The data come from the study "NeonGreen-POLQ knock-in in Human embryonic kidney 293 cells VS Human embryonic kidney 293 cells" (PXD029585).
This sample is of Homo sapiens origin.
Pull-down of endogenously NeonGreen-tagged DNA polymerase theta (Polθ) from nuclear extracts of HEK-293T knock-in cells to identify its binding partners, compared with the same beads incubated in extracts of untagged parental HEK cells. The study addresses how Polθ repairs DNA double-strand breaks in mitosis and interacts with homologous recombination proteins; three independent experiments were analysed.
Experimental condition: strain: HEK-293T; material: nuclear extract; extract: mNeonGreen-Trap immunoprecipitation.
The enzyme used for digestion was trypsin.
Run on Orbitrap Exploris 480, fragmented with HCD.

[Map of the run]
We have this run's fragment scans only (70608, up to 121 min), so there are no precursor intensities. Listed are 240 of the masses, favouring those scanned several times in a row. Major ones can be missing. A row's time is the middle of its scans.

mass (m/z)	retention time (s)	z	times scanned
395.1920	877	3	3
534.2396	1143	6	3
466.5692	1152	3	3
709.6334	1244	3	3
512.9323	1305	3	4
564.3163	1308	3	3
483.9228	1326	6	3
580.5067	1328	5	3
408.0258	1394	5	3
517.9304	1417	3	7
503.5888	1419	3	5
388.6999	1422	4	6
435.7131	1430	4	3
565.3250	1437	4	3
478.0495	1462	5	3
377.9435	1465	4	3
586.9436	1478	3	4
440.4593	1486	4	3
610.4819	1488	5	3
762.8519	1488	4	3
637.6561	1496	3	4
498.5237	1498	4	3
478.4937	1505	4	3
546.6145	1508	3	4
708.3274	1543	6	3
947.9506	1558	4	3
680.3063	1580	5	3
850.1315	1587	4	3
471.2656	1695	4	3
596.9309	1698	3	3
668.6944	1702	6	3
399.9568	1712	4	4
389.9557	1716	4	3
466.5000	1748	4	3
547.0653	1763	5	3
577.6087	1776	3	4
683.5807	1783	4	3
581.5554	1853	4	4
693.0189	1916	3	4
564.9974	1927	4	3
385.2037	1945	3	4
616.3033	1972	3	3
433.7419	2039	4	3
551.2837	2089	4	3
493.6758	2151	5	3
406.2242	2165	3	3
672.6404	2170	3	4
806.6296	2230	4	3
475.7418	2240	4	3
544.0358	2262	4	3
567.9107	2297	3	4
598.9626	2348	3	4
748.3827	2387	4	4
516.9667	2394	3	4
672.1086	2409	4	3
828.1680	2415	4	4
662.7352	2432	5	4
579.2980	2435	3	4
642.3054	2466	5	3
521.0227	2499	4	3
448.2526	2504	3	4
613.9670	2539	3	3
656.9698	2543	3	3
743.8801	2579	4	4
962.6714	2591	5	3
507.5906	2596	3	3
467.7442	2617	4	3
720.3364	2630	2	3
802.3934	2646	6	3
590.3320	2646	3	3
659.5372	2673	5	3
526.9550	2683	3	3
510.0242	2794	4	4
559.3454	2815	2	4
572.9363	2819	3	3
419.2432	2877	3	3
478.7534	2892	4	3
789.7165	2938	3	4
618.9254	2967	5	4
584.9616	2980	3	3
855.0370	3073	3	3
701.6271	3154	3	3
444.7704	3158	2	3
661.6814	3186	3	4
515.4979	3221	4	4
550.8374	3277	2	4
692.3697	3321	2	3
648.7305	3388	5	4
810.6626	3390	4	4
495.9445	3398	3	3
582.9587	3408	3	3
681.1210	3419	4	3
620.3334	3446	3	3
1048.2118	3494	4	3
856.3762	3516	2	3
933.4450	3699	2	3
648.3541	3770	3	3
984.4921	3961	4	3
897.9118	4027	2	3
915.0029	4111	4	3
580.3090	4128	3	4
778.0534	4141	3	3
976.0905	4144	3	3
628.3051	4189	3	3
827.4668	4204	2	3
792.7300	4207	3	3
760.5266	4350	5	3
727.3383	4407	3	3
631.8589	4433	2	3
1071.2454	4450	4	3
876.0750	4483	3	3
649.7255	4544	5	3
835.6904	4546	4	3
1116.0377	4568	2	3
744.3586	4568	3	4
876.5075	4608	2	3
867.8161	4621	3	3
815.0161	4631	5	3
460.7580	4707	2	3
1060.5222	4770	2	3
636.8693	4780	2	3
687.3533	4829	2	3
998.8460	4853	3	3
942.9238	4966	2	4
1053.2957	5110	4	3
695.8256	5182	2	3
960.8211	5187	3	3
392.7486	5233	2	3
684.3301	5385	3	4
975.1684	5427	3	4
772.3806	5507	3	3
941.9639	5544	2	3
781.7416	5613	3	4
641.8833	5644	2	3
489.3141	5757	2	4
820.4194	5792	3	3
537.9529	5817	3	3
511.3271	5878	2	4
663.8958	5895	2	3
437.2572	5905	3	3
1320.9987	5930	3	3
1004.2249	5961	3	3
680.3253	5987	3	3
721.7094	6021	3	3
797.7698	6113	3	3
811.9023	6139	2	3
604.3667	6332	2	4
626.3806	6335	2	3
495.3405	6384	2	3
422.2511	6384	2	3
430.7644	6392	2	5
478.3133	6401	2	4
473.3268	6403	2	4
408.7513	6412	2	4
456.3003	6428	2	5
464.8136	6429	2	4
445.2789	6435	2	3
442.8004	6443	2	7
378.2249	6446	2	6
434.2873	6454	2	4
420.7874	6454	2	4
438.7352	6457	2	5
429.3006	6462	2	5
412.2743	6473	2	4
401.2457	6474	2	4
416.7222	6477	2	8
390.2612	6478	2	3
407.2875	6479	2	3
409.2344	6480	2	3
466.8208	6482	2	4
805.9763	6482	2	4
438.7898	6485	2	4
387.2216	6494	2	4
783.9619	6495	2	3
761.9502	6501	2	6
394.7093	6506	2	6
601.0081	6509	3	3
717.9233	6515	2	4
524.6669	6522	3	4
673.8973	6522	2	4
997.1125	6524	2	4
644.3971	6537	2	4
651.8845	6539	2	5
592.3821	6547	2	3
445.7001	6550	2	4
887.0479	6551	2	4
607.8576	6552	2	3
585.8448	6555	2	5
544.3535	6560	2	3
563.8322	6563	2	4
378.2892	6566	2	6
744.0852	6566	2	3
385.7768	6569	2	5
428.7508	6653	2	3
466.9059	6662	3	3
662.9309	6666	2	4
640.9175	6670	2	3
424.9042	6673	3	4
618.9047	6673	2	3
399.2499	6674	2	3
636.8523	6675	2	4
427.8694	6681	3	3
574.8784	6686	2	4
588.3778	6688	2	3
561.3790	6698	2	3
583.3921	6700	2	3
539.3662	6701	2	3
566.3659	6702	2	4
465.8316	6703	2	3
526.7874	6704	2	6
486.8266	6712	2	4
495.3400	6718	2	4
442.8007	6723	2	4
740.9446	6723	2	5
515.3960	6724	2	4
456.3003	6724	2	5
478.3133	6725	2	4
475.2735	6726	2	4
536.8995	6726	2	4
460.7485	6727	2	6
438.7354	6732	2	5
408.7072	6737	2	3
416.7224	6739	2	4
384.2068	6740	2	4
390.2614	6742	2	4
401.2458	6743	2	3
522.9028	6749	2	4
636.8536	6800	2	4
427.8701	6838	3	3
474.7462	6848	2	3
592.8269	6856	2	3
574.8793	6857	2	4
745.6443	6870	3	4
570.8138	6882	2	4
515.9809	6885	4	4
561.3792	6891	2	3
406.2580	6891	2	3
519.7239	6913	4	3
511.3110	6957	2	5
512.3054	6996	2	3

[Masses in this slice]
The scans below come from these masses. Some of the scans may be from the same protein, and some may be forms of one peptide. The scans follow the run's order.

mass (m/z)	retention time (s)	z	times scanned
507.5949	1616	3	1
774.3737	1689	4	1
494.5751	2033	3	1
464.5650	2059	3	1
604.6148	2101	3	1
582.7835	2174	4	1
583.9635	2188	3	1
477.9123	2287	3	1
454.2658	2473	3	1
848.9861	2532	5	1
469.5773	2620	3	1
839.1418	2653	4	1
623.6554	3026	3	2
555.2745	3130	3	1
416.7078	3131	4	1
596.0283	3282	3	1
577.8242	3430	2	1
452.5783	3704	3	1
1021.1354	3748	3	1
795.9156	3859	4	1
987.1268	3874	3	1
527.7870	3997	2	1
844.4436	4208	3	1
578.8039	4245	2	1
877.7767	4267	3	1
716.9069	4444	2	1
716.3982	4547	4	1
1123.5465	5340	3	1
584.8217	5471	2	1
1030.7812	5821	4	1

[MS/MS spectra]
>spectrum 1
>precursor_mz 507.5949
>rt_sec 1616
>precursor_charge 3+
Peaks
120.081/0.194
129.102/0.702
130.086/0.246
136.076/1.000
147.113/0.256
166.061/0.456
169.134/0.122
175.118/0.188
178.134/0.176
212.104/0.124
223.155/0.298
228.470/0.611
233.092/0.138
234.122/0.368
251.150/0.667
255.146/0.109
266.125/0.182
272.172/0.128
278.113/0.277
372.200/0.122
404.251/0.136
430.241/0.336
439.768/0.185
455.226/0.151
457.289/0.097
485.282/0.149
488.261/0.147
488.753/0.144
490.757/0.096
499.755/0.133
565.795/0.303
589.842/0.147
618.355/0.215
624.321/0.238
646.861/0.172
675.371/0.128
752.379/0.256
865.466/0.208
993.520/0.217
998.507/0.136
Top candidate: YNLHQIQGHSAPR
Match probability: 0.99
Protein: RNA/RNP complex-1-interacting phosphatase (DUSP11, O75319)
Assignments: {"136.076": "immonium Y", "430.241": "y4", "565.795": "y10++", "278.113": "b2", "752.379": "y7", "624.321": "y6", "993.520": "y9", "865.466": "y8", "175.118": "y1", "488.261": "y9-H2O++", "488.753": "y9-NH3++", "272.172": "y2", "255.146": "y2-NH3"}

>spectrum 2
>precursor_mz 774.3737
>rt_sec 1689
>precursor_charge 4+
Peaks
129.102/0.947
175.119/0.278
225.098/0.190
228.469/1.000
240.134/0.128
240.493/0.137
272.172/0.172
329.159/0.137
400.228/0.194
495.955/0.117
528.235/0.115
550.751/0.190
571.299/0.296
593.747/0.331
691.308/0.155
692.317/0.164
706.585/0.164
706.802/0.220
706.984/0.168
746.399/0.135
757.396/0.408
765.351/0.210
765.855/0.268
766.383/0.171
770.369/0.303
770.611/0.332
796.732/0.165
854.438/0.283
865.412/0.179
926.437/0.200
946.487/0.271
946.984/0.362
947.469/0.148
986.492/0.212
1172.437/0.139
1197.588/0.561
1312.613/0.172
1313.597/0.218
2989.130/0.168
Top candidate: QAFHSHPGTHCPSPAVKDPNTQSVGNPQR
Match probability: 0.90
Protein: GTPase Era, mitochondrial (ERAL1, O75616)
Assignments: {"1197.588": "y11", "757.396": "y7", "946.984": "y18++ iso1", "593.747": "b11-NH3++", "571.299": "y5", "854.438": "y16++", "175.119": "y1", "946.487": "y18++", "986.492": "y9", "400.228": "y3", "550.751": "b10++", "1312.613": "y12", "329.159": "b3-H2O", "528.235": "internal PNTQS"}

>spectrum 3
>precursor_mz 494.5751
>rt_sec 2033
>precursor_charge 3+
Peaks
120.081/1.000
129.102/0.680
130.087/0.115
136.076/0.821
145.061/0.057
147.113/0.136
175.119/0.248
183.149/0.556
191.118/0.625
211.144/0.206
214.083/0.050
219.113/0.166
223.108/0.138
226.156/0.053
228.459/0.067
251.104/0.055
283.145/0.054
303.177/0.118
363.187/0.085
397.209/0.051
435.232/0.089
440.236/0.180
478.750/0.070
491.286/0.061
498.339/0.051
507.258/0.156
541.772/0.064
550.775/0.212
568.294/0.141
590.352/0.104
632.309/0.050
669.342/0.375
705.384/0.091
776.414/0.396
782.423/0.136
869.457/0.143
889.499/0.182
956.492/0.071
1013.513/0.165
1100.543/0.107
Top candidate: AFYSGSSLTQHQR
Match probability: 0.99
Protein: Zinc finger protein 345 (ZNF345, Q14585)
Assignments: {"120.081": "immonium F", "136.076": "immonium Y", "191.118": "a2", "669.342": "y5", "175.119": "y1", "550.775": "y10++", "440.236": "y3", "219.113": "b2", "1013.513": "y9", "507.258": "y9++", "869.457": "y7", "568.294": "y4", "223.108": "internal YS-CO", "782.423": "y6", "303.177": "y2", "1100.543": "y10", "435.232": "y7++", "956.492": "y8", "478.750": "y8++", "541.772": "y10-H2O++", "145.061": "internal SG", "251.104": "internal YS", "632.309": "y11++"}

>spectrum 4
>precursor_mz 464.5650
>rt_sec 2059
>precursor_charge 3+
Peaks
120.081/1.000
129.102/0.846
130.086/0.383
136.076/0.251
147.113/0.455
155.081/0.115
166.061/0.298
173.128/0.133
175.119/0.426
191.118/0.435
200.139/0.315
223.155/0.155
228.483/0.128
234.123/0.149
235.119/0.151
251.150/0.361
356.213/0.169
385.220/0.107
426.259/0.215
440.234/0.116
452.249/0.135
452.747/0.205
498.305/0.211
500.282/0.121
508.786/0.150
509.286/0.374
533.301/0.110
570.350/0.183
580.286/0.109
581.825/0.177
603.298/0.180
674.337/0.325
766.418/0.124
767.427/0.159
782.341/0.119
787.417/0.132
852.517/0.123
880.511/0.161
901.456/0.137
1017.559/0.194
Top candidate: AFGSGANLAYHQR
Match probability: 0.99
Protein: Zinc finger protein 345 (ZNF345, Q14585)
Assignments: {"120.081": "immonium F", "191.118": "a2", "175.119": "y1", "674.337": "y5", "136.076": "immonium Y", "603.298": "y4", "901.456": "y7", "787.417": "y6", "440.234": "y3"}

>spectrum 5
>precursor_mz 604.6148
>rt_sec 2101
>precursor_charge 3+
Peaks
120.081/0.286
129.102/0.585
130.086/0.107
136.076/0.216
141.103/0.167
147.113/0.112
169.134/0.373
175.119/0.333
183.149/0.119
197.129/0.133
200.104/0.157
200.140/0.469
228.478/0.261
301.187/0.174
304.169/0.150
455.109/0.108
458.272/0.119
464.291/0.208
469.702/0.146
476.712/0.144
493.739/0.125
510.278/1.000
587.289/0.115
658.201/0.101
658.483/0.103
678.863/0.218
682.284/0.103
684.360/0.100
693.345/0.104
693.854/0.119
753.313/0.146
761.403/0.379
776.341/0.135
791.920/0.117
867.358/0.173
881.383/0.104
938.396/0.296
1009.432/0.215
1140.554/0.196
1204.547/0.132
Top candidate: unidentified

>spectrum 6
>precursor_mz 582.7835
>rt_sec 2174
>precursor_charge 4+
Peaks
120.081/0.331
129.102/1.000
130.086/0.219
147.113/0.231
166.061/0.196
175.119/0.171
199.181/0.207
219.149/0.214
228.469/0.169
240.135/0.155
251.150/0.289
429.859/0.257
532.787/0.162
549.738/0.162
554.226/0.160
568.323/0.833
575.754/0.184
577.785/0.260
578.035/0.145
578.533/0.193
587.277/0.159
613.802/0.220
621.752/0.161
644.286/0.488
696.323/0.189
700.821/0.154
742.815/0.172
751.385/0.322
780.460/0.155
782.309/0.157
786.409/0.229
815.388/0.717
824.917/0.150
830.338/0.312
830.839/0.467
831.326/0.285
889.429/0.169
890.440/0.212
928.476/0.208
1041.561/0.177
Top candidate: ERETALDILHNENSDRGGSSK
Match probability: 0.90
Protein: Merlin (NF2, P35240)
Assignments: {"129.102": "y1-H2O", "815.388": "b7", "644.286": "y12++", "429.859": "y12+++", "147.113": "y1", "130.086": "y1-NH3", "928.476": "b8", "578.533": "precursor-NH3++++", "575.754": "y11++", "1041.561": "b9", "587.277": "b5", "700.821": "y13++"}

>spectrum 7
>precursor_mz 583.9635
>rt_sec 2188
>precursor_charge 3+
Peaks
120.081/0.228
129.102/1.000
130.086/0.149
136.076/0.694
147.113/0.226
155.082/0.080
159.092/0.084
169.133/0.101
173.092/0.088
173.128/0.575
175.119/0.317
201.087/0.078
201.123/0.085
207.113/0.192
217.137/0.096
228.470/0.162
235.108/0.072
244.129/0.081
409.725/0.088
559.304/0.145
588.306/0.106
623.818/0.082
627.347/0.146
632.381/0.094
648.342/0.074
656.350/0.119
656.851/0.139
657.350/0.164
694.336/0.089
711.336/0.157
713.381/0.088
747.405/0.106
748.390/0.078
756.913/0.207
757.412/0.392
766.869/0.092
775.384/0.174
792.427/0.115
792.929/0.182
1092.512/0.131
Top candidate: SIKDTICNQDERISK
Match probability: 0.90
Protein: Coronin-1C (CORO1C, Q9ULV4)
Assignments: {"129.102": "y1-H2O", "173.128": "a2", "147.113": "y1", "775.384": "y13++", "711.336": "y12++", "130.086": "y1-NH3", "1092.512": "y9", "747.405": "y6", "632.381": "y5", "766.869": "y13-NH3++", "201.123": "b2"}

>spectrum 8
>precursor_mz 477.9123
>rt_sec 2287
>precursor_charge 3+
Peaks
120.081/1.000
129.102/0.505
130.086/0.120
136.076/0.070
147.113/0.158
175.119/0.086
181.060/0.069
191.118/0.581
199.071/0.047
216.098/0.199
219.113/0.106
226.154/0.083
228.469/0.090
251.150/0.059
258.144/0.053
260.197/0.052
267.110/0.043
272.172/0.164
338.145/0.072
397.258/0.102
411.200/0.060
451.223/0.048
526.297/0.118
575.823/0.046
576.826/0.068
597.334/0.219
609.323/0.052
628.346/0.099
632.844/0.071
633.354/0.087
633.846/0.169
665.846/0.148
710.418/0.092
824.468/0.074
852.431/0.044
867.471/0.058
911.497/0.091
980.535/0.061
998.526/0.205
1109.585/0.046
Top candidate: AFSQSSNLAEHLK
Match probability: 0.99
Protein: Zinc finger protein 497 (ZNF497, Q6ZNH5)
Assignments: {"120.081": "immonium F", "191.118": "a2", "129.102": "y1-H2O", "597.334": "y5", "998.526": "y9", "216.098": "internal SQ", "147.113": "y1", "130.086": "y1-NH3", "526.297": "y4", "219.113": "b2", "397.258": "y3", "710.418": "y6", "911.497": "y8", "824.468": "y7", "338.145": "internal AEH", "251.150": "internal HL", "260.197": "y2", "267.110": "internal EH"}

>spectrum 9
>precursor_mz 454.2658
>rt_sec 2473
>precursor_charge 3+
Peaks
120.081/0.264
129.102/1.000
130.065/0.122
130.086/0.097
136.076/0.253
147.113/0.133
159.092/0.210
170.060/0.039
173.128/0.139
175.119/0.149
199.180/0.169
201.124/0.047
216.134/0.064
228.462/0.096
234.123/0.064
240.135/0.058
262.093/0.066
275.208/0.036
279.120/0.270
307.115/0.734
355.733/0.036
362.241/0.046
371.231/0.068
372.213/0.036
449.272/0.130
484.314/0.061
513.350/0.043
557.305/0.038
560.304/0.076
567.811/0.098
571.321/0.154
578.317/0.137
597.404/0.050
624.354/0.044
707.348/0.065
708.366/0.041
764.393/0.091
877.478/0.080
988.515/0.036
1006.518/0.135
Top candidate: LLKELWESSKK
Match probability: 0.99
Protein: Mitochondrial translation release factor in rescue (MTRFR, Q9H3J6)
Assignments: {"129.102": "y1-H2O", "159.092": "immonium W", "199.180": "a2", "578.317": "y5", "1006.518": "y8", "147.113": "y1", "449.272": "y4", "567.811": "y9++", "130.086": "y1-NH3", "764.393": "y6", "877.478": "y7", "560.304": "y5-H2O", "371.231": "internal LKE", "216.134": "y4-H2O++", "484.314": "b4", "597.404": "b5", "362.241": "y3", "624.354": "y10++", "557.305": "internal KELW", "275.208": "y2", "988.515": "y8-H2O"}

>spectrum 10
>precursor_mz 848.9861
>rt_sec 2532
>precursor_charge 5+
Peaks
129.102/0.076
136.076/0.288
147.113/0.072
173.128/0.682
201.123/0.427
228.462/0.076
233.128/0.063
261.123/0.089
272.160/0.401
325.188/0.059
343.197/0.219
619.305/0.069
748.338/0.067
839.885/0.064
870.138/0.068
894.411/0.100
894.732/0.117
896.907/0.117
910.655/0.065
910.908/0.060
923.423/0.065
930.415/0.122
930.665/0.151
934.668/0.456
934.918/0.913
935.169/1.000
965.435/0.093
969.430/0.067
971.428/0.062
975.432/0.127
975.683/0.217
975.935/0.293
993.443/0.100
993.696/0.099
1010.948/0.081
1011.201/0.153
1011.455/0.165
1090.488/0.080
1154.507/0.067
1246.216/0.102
Top candidate: SLAAYPYMSHSQHSPYLQSYHNSSAAAQTRGDDTDQQK
Match probability: 0.90
Protein: Isoform 2 of Homeobox protein DLX-6 (DLX6, P56179-2)
Assignments: {"173.128": "a2", "201.123": "b2", "272.160": "b3", "136.076": "immonium Y", "343.197": "b4", "896.907": "y17++", "894.411": "y24+++", "965.435": "y18++", "1090.488": "y20++", "129.102": "y1-H2O", "147.113": "y1", "619.305": "y5", "1154.507": "y21++", "923.423": "y25+++", "839.885": "y16++", "910.908": "b16++", "325.188": "b4-H2O"}

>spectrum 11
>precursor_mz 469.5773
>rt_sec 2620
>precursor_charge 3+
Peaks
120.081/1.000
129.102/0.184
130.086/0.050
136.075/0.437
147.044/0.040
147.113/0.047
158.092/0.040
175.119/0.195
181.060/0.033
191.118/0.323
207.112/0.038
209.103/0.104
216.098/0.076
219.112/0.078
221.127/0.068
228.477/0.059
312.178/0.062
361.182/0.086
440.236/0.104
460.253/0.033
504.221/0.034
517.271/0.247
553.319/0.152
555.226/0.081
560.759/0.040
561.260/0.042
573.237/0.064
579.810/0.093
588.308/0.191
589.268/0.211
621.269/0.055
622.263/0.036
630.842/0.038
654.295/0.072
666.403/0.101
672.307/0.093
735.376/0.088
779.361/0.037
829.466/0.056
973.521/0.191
Top candidate: AFSQGSYLLQHR
Match probability: 0.99
Protein: Zinc finger protein 497 (ZNF497, Q6ZNH5)
Assignments: {"120.081": "immonium F", "136.075": "immonium Y", "191.118": "a2", "175.119": "y1", "973.521": "y8", "553.319": "y4", "440.236": "y3", "666.403": "y5", "219.112": "b2", "216.098": "internal SQ", "312.178": "y2", "829.466": "y6", "158.092": "y1-NH3"}

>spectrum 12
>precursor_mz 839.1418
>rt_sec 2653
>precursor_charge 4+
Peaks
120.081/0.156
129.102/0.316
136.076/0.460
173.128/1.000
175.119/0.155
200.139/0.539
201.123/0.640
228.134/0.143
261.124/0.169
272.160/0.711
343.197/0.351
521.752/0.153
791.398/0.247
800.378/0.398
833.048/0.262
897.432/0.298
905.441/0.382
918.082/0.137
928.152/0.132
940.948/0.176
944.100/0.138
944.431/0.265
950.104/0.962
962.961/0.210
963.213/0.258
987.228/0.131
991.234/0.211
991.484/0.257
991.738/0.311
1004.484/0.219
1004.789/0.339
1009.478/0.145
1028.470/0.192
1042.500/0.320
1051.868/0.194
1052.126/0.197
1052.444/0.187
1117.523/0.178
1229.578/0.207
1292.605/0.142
Against scan 10, this peptide measures about 887.36 Da lighter. Shared peaks include scan 10's b2, b3 and b4. Moved by the same mass, divided by the ion's charge: that scan's y18++ to 521.752 (y10++ here).
Top candidate: SLAAYPYMSHSQHSPYLQSYHNSSAAAQTR
Match probability: 0.90
Protein: Isoform 2 of Homeobox protein DLX-6 (DLX6, P56179-2)
Assignments: {"173.128": "a2", "950.104": "y25+++", "272.160": "b3", "201.123": "b2", "136.076": "immonium Y", "905.441": "y9", "343.197": "b4", "1042.500": "y10", "791.398": "y8", "940.948": "y17++", "261.124": "internal YP", "175.119": "y1", "521.752": "y10++", "1009.478": "y18++", "1292.605": "y12"}

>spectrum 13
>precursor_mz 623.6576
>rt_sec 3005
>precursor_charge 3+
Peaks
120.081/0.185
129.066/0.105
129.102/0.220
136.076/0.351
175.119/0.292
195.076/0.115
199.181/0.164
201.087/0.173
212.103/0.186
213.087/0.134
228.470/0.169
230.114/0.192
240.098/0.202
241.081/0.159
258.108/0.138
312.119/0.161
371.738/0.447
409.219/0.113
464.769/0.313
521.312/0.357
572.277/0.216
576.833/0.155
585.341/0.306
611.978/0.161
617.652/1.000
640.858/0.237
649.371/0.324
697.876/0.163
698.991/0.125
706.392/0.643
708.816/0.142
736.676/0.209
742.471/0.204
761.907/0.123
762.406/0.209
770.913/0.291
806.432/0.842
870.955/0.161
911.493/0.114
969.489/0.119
Top candidate: QEAENQQLADAVLAGRR
Match probability: 0.99
Protein: Polyamine-modulated factor 1 (PMF1, Q6P1K2)
Assignments: {"617.652": "precursor-H2O+++", "806.432": "y15++", "706.392": "y13++", "371.738": "y7++", "521.312": "y10++", "649.371": "y12++", "464.769": "y9++", "585.341": "y11++", "175.119": "y1", "770.913": "y14++", "640.858": "y12-NH3++", "762.406": "y14-NH3++", "742.471": "y7", "240.098": "b2-H2O", "230.114": "a2", "201.087": "internal EA", "697.876": "y13-NH3++", "870.955": "y16++", "312.119": "b3-NH3", "241.081": "b2-NH3", "576.833": "y11-NH3++", "258.108": "b2", "761.907": "y14-H2O++", "129.066": "internal AG"}

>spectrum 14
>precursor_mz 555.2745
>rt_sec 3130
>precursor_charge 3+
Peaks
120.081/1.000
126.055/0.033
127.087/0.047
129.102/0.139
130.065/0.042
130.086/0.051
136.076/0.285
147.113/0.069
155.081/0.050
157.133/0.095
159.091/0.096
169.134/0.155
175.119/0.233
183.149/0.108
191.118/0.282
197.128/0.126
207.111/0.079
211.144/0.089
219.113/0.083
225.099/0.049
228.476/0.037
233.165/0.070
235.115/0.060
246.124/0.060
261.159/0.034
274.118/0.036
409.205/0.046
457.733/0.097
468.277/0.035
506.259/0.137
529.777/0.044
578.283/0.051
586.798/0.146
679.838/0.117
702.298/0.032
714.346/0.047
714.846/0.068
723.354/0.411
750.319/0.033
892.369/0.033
Top candidate: AFSWNSNFLEHRR
Match probability: 0.99
Protein: Zinc finger protein 497 (ZNF497, Q6ZNH5)
Assignments: {"120.081": "immonium F", "723.354": "y11++", "191.118": "a2", "175.119": "y1", "586.798": "y9++", "679.838": "y10++", "159.091": "immonium W", "219.113": "b2", "233.165": "internal FL-CO", "714.846": "y11-NH3++", "246.124": "internal SW-CO", "578.283": "y9-NH3++", "714.346": "y11-H2O++", "529.777": "y8++", "274.118": "internal SW", "468.277": "y3", "261.159": "internal FL"}

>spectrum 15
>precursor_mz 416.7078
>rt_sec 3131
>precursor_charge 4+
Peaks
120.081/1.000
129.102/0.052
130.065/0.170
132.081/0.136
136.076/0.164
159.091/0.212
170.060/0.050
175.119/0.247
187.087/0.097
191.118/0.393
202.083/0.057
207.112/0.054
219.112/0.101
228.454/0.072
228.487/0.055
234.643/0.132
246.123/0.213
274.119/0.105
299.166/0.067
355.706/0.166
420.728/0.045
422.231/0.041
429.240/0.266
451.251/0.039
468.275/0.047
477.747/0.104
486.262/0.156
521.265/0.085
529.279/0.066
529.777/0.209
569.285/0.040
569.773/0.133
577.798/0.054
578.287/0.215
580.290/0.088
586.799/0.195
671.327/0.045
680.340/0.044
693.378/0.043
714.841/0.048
The same neutral mass as scan 14, in a different charge state and at about the same time. The peaks in common include that scan's b2, y1, y3, y8++ and y9++.
Top candidate: AFSWNSNFLEHRR
Match probability: 0.99
Protein: Zinc finger protein 497 (ZNF497, Q6ZNH5)
Assignments: {"120.081": "immonium F", "191.118": "a2", "429.240": "y6++", "175.119": "y1", "578.287": "y9-NH3++", "246.123": "internal SW-CO", "159.091": "immonium W", "529.777": "y8++", "586.799": "y9++", "355.706": "y5++", "486.262": "y7++", "234.643": "y3++", "274.119": "internal SW", "477.747": "y7-NH3++", "219.112": "b2", "580.290": "y4-NH3", "521.265": "y8-NH3++", "299.166": "y4++", "202.083": "internal NS", "577.798": "y9-H2O++", "714.841": "y11-NH3++", "468.275": "y3", "671.327": "y10-NH3++", "420.728": "y6-NH3++", "693.378": "y5-NH3", "451.251": "y3-NH3"}

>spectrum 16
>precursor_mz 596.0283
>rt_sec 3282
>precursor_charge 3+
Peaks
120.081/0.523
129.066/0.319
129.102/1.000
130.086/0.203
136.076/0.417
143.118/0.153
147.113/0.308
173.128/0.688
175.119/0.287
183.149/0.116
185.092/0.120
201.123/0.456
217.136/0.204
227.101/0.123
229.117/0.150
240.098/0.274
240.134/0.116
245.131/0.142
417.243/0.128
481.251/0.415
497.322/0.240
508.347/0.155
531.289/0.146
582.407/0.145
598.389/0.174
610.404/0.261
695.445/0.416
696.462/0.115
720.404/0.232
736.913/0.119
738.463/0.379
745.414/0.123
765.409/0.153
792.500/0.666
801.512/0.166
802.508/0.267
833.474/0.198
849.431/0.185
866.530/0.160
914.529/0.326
Top candidate: VR(+14.02)INLQQQPPPLQIK
Match probability: 0.85
Protein: TOX high mobility group box family member 4 (TOX4, O94842)
Assignments: {"129.102": "y1-H2O", "792.500": "y7", "695.445": "y6", "738.463": "b6", "147.113": "y1", "610.404": "b5", "497.322": "b4", "130.086": "y1-NH3", "598.389": "y5", "582.407": "a5"}

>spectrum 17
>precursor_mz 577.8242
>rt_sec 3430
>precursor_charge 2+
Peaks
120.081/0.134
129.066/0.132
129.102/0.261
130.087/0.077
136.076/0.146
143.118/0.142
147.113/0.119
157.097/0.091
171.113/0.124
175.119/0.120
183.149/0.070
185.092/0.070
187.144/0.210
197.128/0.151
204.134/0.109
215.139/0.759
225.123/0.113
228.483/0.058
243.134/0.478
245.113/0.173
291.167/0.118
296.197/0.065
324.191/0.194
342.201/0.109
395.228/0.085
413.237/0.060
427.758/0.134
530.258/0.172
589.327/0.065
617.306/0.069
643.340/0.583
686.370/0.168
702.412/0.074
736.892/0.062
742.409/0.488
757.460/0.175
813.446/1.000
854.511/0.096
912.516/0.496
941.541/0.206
Top candidate: ELVAVLREPE
Match probability: 0.99
Protein: Polyamine-modulated factor 1 (PMF1, Q6P1K2)
Assignments: {"813.446": "y7", "215.139": "a2", "643.340": "y5", "912.516": "y8", "742.409": "y6", "243.134": "b2", "324.191": "b3-H2O", "245.113": "y2", "530.258": "y4", "143.118": "internal VA-CO", "171.113": "internal VA", "225.123": "b2-H2O", "342.201": "b3", "395.228": "b4-H2O", "413.237": "b4"}

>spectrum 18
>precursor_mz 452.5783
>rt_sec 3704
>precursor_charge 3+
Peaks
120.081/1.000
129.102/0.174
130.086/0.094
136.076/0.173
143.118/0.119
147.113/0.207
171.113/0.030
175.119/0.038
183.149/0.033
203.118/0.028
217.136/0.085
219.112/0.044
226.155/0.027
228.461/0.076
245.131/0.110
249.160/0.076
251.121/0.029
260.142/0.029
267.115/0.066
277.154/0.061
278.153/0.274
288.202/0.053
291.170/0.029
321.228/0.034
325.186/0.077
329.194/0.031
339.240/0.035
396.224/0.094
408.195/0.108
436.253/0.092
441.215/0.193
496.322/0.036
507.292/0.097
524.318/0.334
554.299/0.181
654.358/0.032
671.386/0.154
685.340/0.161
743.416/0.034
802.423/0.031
Top candidate: KPLNAFMLYMK
Match probability: 0.99
Protein: Transcription factor 7-like 2 (TCF7L2, Q9NQB0) (or a close relative)
Assignments: {"120.081": "immonium F", "524.318": "b5", "278.153": "y2", "147.113": "y1", "441.215": "y3", "554.299": "y4", "129.102": "y1-H2O", "136.076": "immonium Y", "685.340": "y5", "671.386": "b6", "245.131": "internal ML", "408.195": "y6-NH3++", "507.292": "b5-NH3", "130.086": "y1-NH3", "396.224": "internal PLNA", "436.253": "b4-NH3", "217.136": "internal ML-CO", "325.186": "internal PLN", "249.160": "internal LY-CO", "277.154": "internal LY", "219.112": "internal AF", "496.322": "a5", "339.240": "b3", "321.228": "b3-H2O", "654.358": "b6-NH3", "802.423": "b7", "260.142": "y2-H2O", "226.155": "b2"}

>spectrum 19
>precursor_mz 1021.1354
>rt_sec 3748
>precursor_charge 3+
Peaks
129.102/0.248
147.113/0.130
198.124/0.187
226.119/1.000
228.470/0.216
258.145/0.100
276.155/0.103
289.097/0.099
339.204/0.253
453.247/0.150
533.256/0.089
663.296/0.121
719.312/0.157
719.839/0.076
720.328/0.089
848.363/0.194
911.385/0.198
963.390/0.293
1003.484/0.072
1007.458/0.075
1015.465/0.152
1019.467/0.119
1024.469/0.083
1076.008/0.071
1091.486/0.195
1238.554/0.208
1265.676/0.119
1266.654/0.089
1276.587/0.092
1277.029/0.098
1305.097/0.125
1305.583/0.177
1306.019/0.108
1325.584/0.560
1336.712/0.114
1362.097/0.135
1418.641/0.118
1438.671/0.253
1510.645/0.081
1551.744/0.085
Top candidate: PQLNGGGGDDLGANDELISFKDEGEQEEK
Match probability: 0.99
Protein: Transcription factor 7-like 2 (TCF7L2, Q9NQB0)
Assignments: {"226.119": "b2", "1325.584": "y11", "963.390": "y8", "1438.671": "y12", "339.204": "b3", "129.102": "y1-H2O", "1238.554": "y10", "911.385": "b10", "1091.486": "y9", "848.363": "y7", "198.124": "a2", "1015.465": "precursor-NH3+++", "453.247": "b4", "1362.097": "y26++", "147.113": "y1", "663.296": "y11++", "1019.467": "y18++", "1418.641": "y27++", "276.155": "y2", "258.145": "y2-H2O", "533.256": "y4", "1551.744": "y13", "1024.469": "b11", "1510.645": "b16", "719.839": "y12++", "1076.008": "y19++"}

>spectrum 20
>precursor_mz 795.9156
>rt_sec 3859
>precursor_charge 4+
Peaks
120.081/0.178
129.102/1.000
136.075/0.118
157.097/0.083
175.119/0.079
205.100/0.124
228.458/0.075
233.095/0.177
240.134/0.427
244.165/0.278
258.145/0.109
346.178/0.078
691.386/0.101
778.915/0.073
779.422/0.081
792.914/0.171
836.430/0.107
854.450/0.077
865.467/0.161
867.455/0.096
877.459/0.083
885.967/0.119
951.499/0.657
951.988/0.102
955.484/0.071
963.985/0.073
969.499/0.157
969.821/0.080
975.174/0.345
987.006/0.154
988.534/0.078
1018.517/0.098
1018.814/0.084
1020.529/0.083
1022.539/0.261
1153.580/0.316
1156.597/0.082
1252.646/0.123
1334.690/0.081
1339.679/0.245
Top candidate: KEPAWRPSGIPEKDLHSVMAPYFLQQR
Match probability: 0.90
Protein: Polyamine-modulated factor 1 (PMF1, Q6P1K2)
Assignments: {"951.499": "y7", "240.134": "b2-H2O", "975.174": "y25+++", "1153.580": "y9", "1022.539": "y8", "1339.679": "y11", "120.081": "immonium F", "865.467": "b7", "1252.646": "y10", "136.075": "immonium Y", "258.145": "b2", "691.386": "y5", "175.119": "y1", "854.450": "y6"}

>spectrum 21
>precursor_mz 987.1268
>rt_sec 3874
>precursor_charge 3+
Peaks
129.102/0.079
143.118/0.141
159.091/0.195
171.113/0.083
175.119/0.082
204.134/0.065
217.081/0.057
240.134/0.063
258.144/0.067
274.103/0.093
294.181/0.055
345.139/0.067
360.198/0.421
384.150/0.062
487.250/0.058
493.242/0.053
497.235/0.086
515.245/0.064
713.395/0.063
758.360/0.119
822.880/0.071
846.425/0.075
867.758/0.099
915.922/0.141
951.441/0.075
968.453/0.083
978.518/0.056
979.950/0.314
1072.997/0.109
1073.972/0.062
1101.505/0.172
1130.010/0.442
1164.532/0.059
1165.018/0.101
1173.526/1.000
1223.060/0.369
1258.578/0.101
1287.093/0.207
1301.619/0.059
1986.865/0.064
Top candidate: GLSEGAVSGGWGAWENSTEVPREAGDGQR
Match probability: 0.99
Protein: Zinc finger protein 497 (ZNF497, Q6ZNH5)
Assignments: {"1173.526": "y22++", "1130.010": "y21++", "360.198": "y3", "1223.060": "y23++", "979.950": "y18++", "1287.093": "y25++", "159.091": "immonium W", "1101.505": "y20++", "143.118": "a2", "915.922": "y16++", "758.360": "b9", "1072.997": "y19++", "1258.578": "y24++", "1165.018": "y22-NH3++", "274.103": "internal SEG", "497.235": "b6-H2O", "171.113": "b2", "968.453": "y9-NH3", "175.119": "y1", "951.441": "y17++", "822.880": "y15++", "258.144": "b3", "345.139": "internal SEGA", "515.245": "b6", "240.134": "b3-H2O", "1164.532": "y22-H2O++", "487.250": "a6", "217.081": "internal SE", "493.242": "y9++"}

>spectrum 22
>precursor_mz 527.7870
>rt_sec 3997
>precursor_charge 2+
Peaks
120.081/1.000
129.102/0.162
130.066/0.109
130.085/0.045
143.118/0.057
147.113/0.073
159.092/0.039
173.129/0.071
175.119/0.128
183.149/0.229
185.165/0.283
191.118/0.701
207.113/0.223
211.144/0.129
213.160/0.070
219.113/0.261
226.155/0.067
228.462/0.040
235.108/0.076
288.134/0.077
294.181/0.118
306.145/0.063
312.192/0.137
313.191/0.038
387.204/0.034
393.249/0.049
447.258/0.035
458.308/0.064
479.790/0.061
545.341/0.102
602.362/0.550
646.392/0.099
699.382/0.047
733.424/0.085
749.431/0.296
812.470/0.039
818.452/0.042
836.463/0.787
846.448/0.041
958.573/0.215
Top candidate: AFSFGSGLIR
Match probability: 0.99
Protein: Zinc finger protein 345 (ZNF345, Q14585)
Assignments: {"120.081": "immonium F", "836.463": "y8", "191.118": "a2", "602.362": "y6", "749.431": "y7", "219.113": "b2", "207.113": "internal FS-CO", "175.119": "y1", "545.341": "y5", "288.134": "b3-H2O", "235.108": "internal FS", "458.308": "y4", "306.145": "b3", "818.452": "y8-H2O"}

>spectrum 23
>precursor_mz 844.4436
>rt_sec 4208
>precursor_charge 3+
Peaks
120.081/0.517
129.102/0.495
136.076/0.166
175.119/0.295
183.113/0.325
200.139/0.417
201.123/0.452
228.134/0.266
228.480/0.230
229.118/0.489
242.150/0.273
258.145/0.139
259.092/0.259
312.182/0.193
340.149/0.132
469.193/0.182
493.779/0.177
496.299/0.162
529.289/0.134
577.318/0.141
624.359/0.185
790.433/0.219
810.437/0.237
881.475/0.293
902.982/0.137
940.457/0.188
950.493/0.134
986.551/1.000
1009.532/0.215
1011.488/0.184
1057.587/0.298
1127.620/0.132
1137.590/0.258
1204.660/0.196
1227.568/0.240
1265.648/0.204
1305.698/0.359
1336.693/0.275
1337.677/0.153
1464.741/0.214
Top candidate: QVEELQLQVQAQQQAWQALHR
Match probability: 0.99
Protein: Polyamine-modulated factor 1 (PMF1, Q6P1K2)
Assignments: {"200.139": "a2", "175.119": "y1", "881.475": "y7", "1336.693": "y11", "228.134": "b2", "1137.590": "y9", "810.437": "y6", "1009.532": "y8", "1464.741": "y12", "1265.648": "y10", "312.182": "y2", "624.359": "y5", "469.193": "b4-NH3", "496.299": "y4", "902.982": "y15++", "950.493": "b8-H2O", "340.149": "b3-NH3"}

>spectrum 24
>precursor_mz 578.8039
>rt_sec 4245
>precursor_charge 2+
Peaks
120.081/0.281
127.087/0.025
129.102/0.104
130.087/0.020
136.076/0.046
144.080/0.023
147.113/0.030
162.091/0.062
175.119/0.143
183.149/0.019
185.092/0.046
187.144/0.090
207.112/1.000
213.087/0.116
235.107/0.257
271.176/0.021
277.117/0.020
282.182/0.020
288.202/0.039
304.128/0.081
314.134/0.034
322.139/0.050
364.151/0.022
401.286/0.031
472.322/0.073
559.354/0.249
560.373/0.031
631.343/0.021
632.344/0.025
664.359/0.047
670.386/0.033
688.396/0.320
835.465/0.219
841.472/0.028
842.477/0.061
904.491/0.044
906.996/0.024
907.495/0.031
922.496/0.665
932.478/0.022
Top candidate: SFSFESALIR
Match probability: 0.99
Protein: Zinc finger protein 345 (ZNF345, Q14585)
Assignments: {"207.112": "a2", "922.496": "y8", "688.396": "y6", "120.081": "immonium F", "235.107": "b2", "559.354": "y5", "835.465": "y7", "175.119": "y1", "304.128": "b3-H2O", "472.322": "y4", "322.139": "b3", "904.491": "y8-H2O", "288.202": "y2", "670.386": "y6-H2O", "401.286": "y3", "364.151": "internal SFE", "271.176": "y2-NH3", "277.117": "internal FE"}

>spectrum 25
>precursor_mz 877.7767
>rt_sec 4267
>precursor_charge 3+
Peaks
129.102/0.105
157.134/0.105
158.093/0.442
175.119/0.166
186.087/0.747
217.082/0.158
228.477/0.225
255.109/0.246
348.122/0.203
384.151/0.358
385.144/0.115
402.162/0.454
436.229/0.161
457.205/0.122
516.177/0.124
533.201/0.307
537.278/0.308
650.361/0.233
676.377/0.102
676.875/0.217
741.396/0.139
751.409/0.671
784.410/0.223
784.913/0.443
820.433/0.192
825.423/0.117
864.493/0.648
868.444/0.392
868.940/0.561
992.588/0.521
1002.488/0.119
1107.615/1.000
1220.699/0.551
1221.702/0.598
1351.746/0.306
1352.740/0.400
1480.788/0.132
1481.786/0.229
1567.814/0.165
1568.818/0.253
Top candidate: unknown
Seems to contain ions of: NASEMIDKLTLTFNR [z=2] - y1 175.119, b2 186.087, b4 402.162, y3 436.229, b5 533.201, y4 537.278, y5 650.361, y6 751.409, y7 864.493, y8 992.588, b9 1002.488, y9 1107.615, y10 1220.699, y11 1351.746, y12 1480.788, y13 1567.814

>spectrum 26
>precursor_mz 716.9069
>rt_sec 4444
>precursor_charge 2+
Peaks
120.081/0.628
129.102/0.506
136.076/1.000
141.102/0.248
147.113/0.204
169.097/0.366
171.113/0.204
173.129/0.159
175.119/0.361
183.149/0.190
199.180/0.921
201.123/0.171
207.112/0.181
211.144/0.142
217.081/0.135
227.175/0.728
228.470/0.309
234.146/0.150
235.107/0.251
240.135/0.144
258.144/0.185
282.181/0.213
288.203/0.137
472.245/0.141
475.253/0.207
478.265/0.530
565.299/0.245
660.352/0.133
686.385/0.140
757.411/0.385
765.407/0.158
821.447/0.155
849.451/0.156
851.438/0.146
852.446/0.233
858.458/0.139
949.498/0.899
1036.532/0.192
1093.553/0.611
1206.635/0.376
Top candidate: LLLGSPSSLSPFSK
Match probability: 0.99
Protein: BCL11 transcription factor A (BCL11A, Q9H165)
Assignments: {"199.180": "a2", "949.498": "y9", "227.175": "b2", "120.081": "immonium F", "1093.553": "y11", "478.265": "y4", "129.102": "y1-H2O", "1206.635": "y12", "235.107": "internal FS", "565.299": "y5", "852.446": "y8", "475.253": "y9++", "171.113": "internal LG", "147.113": "y1", "1036.532": "y10", "258.144": "internal LGS", "207.112": "internal FS-CO", "201.123": "internal SL", "173.129": "internal SL-CO", "765.407": "y7", "234.146": "y2", "240.135": "internal LGS-H2O"}

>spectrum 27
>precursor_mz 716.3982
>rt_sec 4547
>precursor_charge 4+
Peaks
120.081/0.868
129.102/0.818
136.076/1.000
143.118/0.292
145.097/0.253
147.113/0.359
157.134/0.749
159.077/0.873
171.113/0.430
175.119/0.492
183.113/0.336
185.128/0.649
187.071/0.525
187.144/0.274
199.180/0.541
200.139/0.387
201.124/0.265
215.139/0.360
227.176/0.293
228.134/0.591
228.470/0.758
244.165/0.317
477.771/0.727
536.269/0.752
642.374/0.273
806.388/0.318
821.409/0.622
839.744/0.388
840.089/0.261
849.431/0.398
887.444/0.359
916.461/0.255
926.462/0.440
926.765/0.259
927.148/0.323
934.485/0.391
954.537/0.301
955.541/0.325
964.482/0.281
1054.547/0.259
Top candidate: KGTELLLGVDALGLHIYDPENRLTPK
Match probability: 0.60
Protein: Merlin (NF2, P35240), if the peptide is right
Assignments: {"136.076": "immonium Y", "129.102": "y1-H2O", "477.771": "y8++", "147.113": "y1", "955.541": "y8 iso1", "244.165": "y2", "954.537": "y8", "642.374": "b6", "1054.547": "y19++"}

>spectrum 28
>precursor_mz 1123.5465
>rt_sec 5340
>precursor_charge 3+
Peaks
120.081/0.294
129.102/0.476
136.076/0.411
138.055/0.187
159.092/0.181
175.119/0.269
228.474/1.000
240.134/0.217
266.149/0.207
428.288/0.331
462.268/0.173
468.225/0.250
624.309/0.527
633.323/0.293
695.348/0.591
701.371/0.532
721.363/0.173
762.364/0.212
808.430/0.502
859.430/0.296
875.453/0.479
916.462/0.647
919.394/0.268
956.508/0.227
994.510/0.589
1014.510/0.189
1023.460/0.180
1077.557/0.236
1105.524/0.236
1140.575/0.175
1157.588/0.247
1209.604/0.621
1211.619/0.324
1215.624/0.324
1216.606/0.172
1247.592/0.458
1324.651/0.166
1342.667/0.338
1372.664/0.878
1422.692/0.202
Top candidate: LEKEFDLPPAAMPNTENVYSQWLAGYAASR
Match probability: 0.90
Protein: BCL11 transcription factor A (BCL11A, Q9H165)
Assignments: {"1372.664": "y12", "1209.604": "y11", "695.348": "y7", "994.510": "y9", "624.309": "y6", "808.430": "y8", "875.453": "b7", "1247.592": "y23++", "136.076": "immonium Y", "1342.667": "b12", "1211.619": "b11", "120.081": "immonium F", "175.119": "y1", "468.225": "internal PPAAM", "1105.524": "y10-NH3", "240.134": "internal PAA", "762.364": "b6", "266.149": "internal PPA", "1422.692": "b13-NH3", "159.092": "immonium W", "1140.575": "b10", "1324.651": "b12-H2O"}

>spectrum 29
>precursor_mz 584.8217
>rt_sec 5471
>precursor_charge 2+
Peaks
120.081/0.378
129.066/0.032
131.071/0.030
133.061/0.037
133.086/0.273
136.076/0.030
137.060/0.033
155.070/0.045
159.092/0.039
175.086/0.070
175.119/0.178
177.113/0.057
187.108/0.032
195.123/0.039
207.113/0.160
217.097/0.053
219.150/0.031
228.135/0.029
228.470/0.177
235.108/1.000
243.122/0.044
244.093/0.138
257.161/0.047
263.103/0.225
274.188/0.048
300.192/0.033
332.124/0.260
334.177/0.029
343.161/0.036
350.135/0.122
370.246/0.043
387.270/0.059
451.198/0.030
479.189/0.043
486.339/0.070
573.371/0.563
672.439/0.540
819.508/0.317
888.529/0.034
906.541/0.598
Top candidate: DFSFVSVLVR
Match probability: 0.99
Protein: Zinc finger protein 345 (ZNF345, Q14585)
Assignments: {"235.108": "a2", "906.541": "y8", "573.371": "y5", "672.439": "y6", "120.081": "immonium F", "819.508": "y7", "332.124": "b3-H2O", "263.103": "b2", "175.119": "y1", "350.135": "b3", "486.339": "y4", "387.270": "y3", "274.188": "y2", "257.161": "y2-NH3", "479.189": "b4-H2O", "370.246": "y3-NH3", "888.529": "y8-H2O", "300.192": "internal SVL", "187.108": "internal VS", "334.177": "internal SFV"}

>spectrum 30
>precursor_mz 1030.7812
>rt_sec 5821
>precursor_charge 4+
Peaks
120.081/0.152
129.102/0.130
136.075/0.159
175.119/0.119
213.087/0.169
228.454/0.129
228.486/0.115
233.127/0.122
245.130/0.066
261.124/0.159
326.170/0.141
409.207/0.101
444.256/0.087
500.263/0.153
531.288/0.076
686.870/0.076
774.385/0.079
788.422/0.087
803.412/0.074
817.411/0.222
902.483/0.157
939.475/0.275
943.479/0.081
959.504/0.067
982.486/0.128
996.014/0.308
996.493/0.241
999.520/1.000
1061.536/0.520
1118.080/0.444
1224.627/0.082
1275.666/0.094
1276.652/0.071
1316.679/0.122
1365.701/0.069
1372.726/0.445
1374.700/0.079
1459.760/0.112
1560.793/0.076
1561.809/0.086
Top candidate: RQDGGLFKGPPYPGYPFIMIPDLTSPYLPNGSLSPTAR
Match probability: 0.90
Protein: Transcription factor 7-like 2 (TCF7L2, Q9NQB0)
Assignments: {"999.520": "y10", "1061.536": "b19++", "1372.726": "y13", "1118.080": "b20++", "996.014": "b18++", "939.475": "b17++", "817.411": "b15++", "213.087": "internal PD", "136.075": "immonium Y", "261.124": "internal PY", "902.483": "b8", "500.263": "y10++", "120.081": "immonium F", "326.170": "internal IPD", "982.486": "y10-NH3", "1316.679": "b12", "233.127": "internal PY-CO", "175.119": "y1", "1459.760": "y14", "1275.666": "y12", "788.422": "y8", "444.256": "y4", "1561.809": "y15 iso1", "943.479": "y18++", "774.385": "b7", "1374.700": "b25++", "686.870": "y13++", "531.288": "y5", "1560.793": "y15", "1365.701": "b25-H2O++", "959.504": "b9", "245.130": "internal PF"}

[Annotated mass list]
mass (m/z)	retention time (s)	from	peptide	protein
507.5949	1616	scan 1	YNLHQIQGHSAPR	DUSP11
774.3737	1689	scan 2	QAFHSHPGTHCPSPAVKDPNTQSVGNPQR	ERAL1
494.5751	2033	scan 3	AFYSGSSLTQHQR	ZNF345
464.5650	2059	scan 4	AFGSGANLAYHQR	ZNF345
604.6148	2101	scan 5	unassigned	-
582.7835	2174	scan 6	ERETALDILHNENSDRGGSSK	NF2
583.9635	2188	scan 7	SIKDTICNQDERISK	CORO1C
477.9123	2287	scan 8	AFSQSSNLAEHLK	ZNF497
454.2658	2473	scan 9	LLKELWESSKK	MTRFR
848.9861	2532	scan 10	SLAAYPYMSHSQHSPYLQSYHNSSAAAQTRGDDTDQQK	DLX6
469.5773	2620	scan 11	AFSQGSYLLQHR	ZNF497
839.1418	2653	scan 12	SLAAYPYMSHSQHSPYLQSYHNSSAAAQTR	DLX6
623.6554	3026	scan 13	QEAENQQLADAVLAGRR	PMF1
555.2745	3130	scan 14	AFSWNSNFLEHRR	ZNF497
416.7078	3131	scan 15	AFSWNSNFLEHRR	ZNF497
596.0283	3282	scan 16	VR(+14.02)INLQQQPPPLQIK	TOX4
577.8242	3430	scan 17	ELVAVLREPE	PMF1
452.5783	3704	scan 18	KPLNAFMLYMK	TCF7L2 (or a close relative)
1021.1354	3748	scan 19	PQLNGGGGDDLGANDELISFKDEGEQEEK	TCF7L2
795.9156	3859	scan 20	KEPAWRPSGIPEKDLHSVMAPYFLQQR	PMF1
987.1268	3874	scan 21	GLSEGAVSGGWGAWENSTEVPREAGDGQR	ZNF497
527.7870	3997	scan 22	AFSFGSGLIR	ZNF345
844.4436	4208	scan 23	QVEELQLQVQAQQQAWQALHR	PMF1
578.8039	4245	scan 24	SFSFESALIR	ZNF345
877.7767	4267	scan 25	unassigned	-
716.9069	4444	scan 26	LLLGSPSSLSPFSK	BCL11A
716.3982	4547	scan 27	KGTELLLGVDALGLHIYDPENRLTPK (uncertain)	NF2, if the peptide is right
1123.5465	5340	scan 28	LEKEFDLPPAAMPNTENVYSQWLAGYAASR	BCL11A
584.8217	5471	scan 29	DFSFVSVLVR	ZNF345
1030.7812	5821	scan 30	RQDGGLFKGPPYPGYPFIMIPDLTSPYLPNGSLSPTAR	TCF7L2

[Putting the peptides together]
- Scans 3, 4, 22, 24 and 29: 5 peptides of Zinc finger protein 345 (ZNF345, Q14585). These scans cover residues 70-79, 98-110, 154-163, 182-191 and 434-446 of its 488 residues.
- Scans 8, 11, 14, 15 and 21: 4 peptides of Zinc finger protein 497 (ZNF497, Q6ZNH5). These scans cover residues 28-56, 114-125, 226-238 and 254-266 of its 498 residues.
- Scans 10 and 12: 2 peptides of Isoform 2 of Homeobox protein DLX-6 (DLX6, P56179-2). These scans cover residues 84-121 of its 265 residues.
- Scans 13, 17, 20 and 23: 4 peptides of Polyamine-modulated factor 1 (PMF1, Q6P1K2). These scans cover residues 119-145, 155-192 and 196-205 of its 205 residues.
- Scans 18, 19 and 30: 3 peptides of Transcription factor 7-like 2 (TCF7L2, Q9NQB0). These scans cover residues 2-30, 89-126 and 352-362 of its 619 residues. 1 of the peptides could also come from a close relative.
- Scans 26 and 28: 2 peptides of BCL11 transcription factor A (BCL11A, Q9H165). These scans cover residues 621-634 and 638-667 of its 835 residues.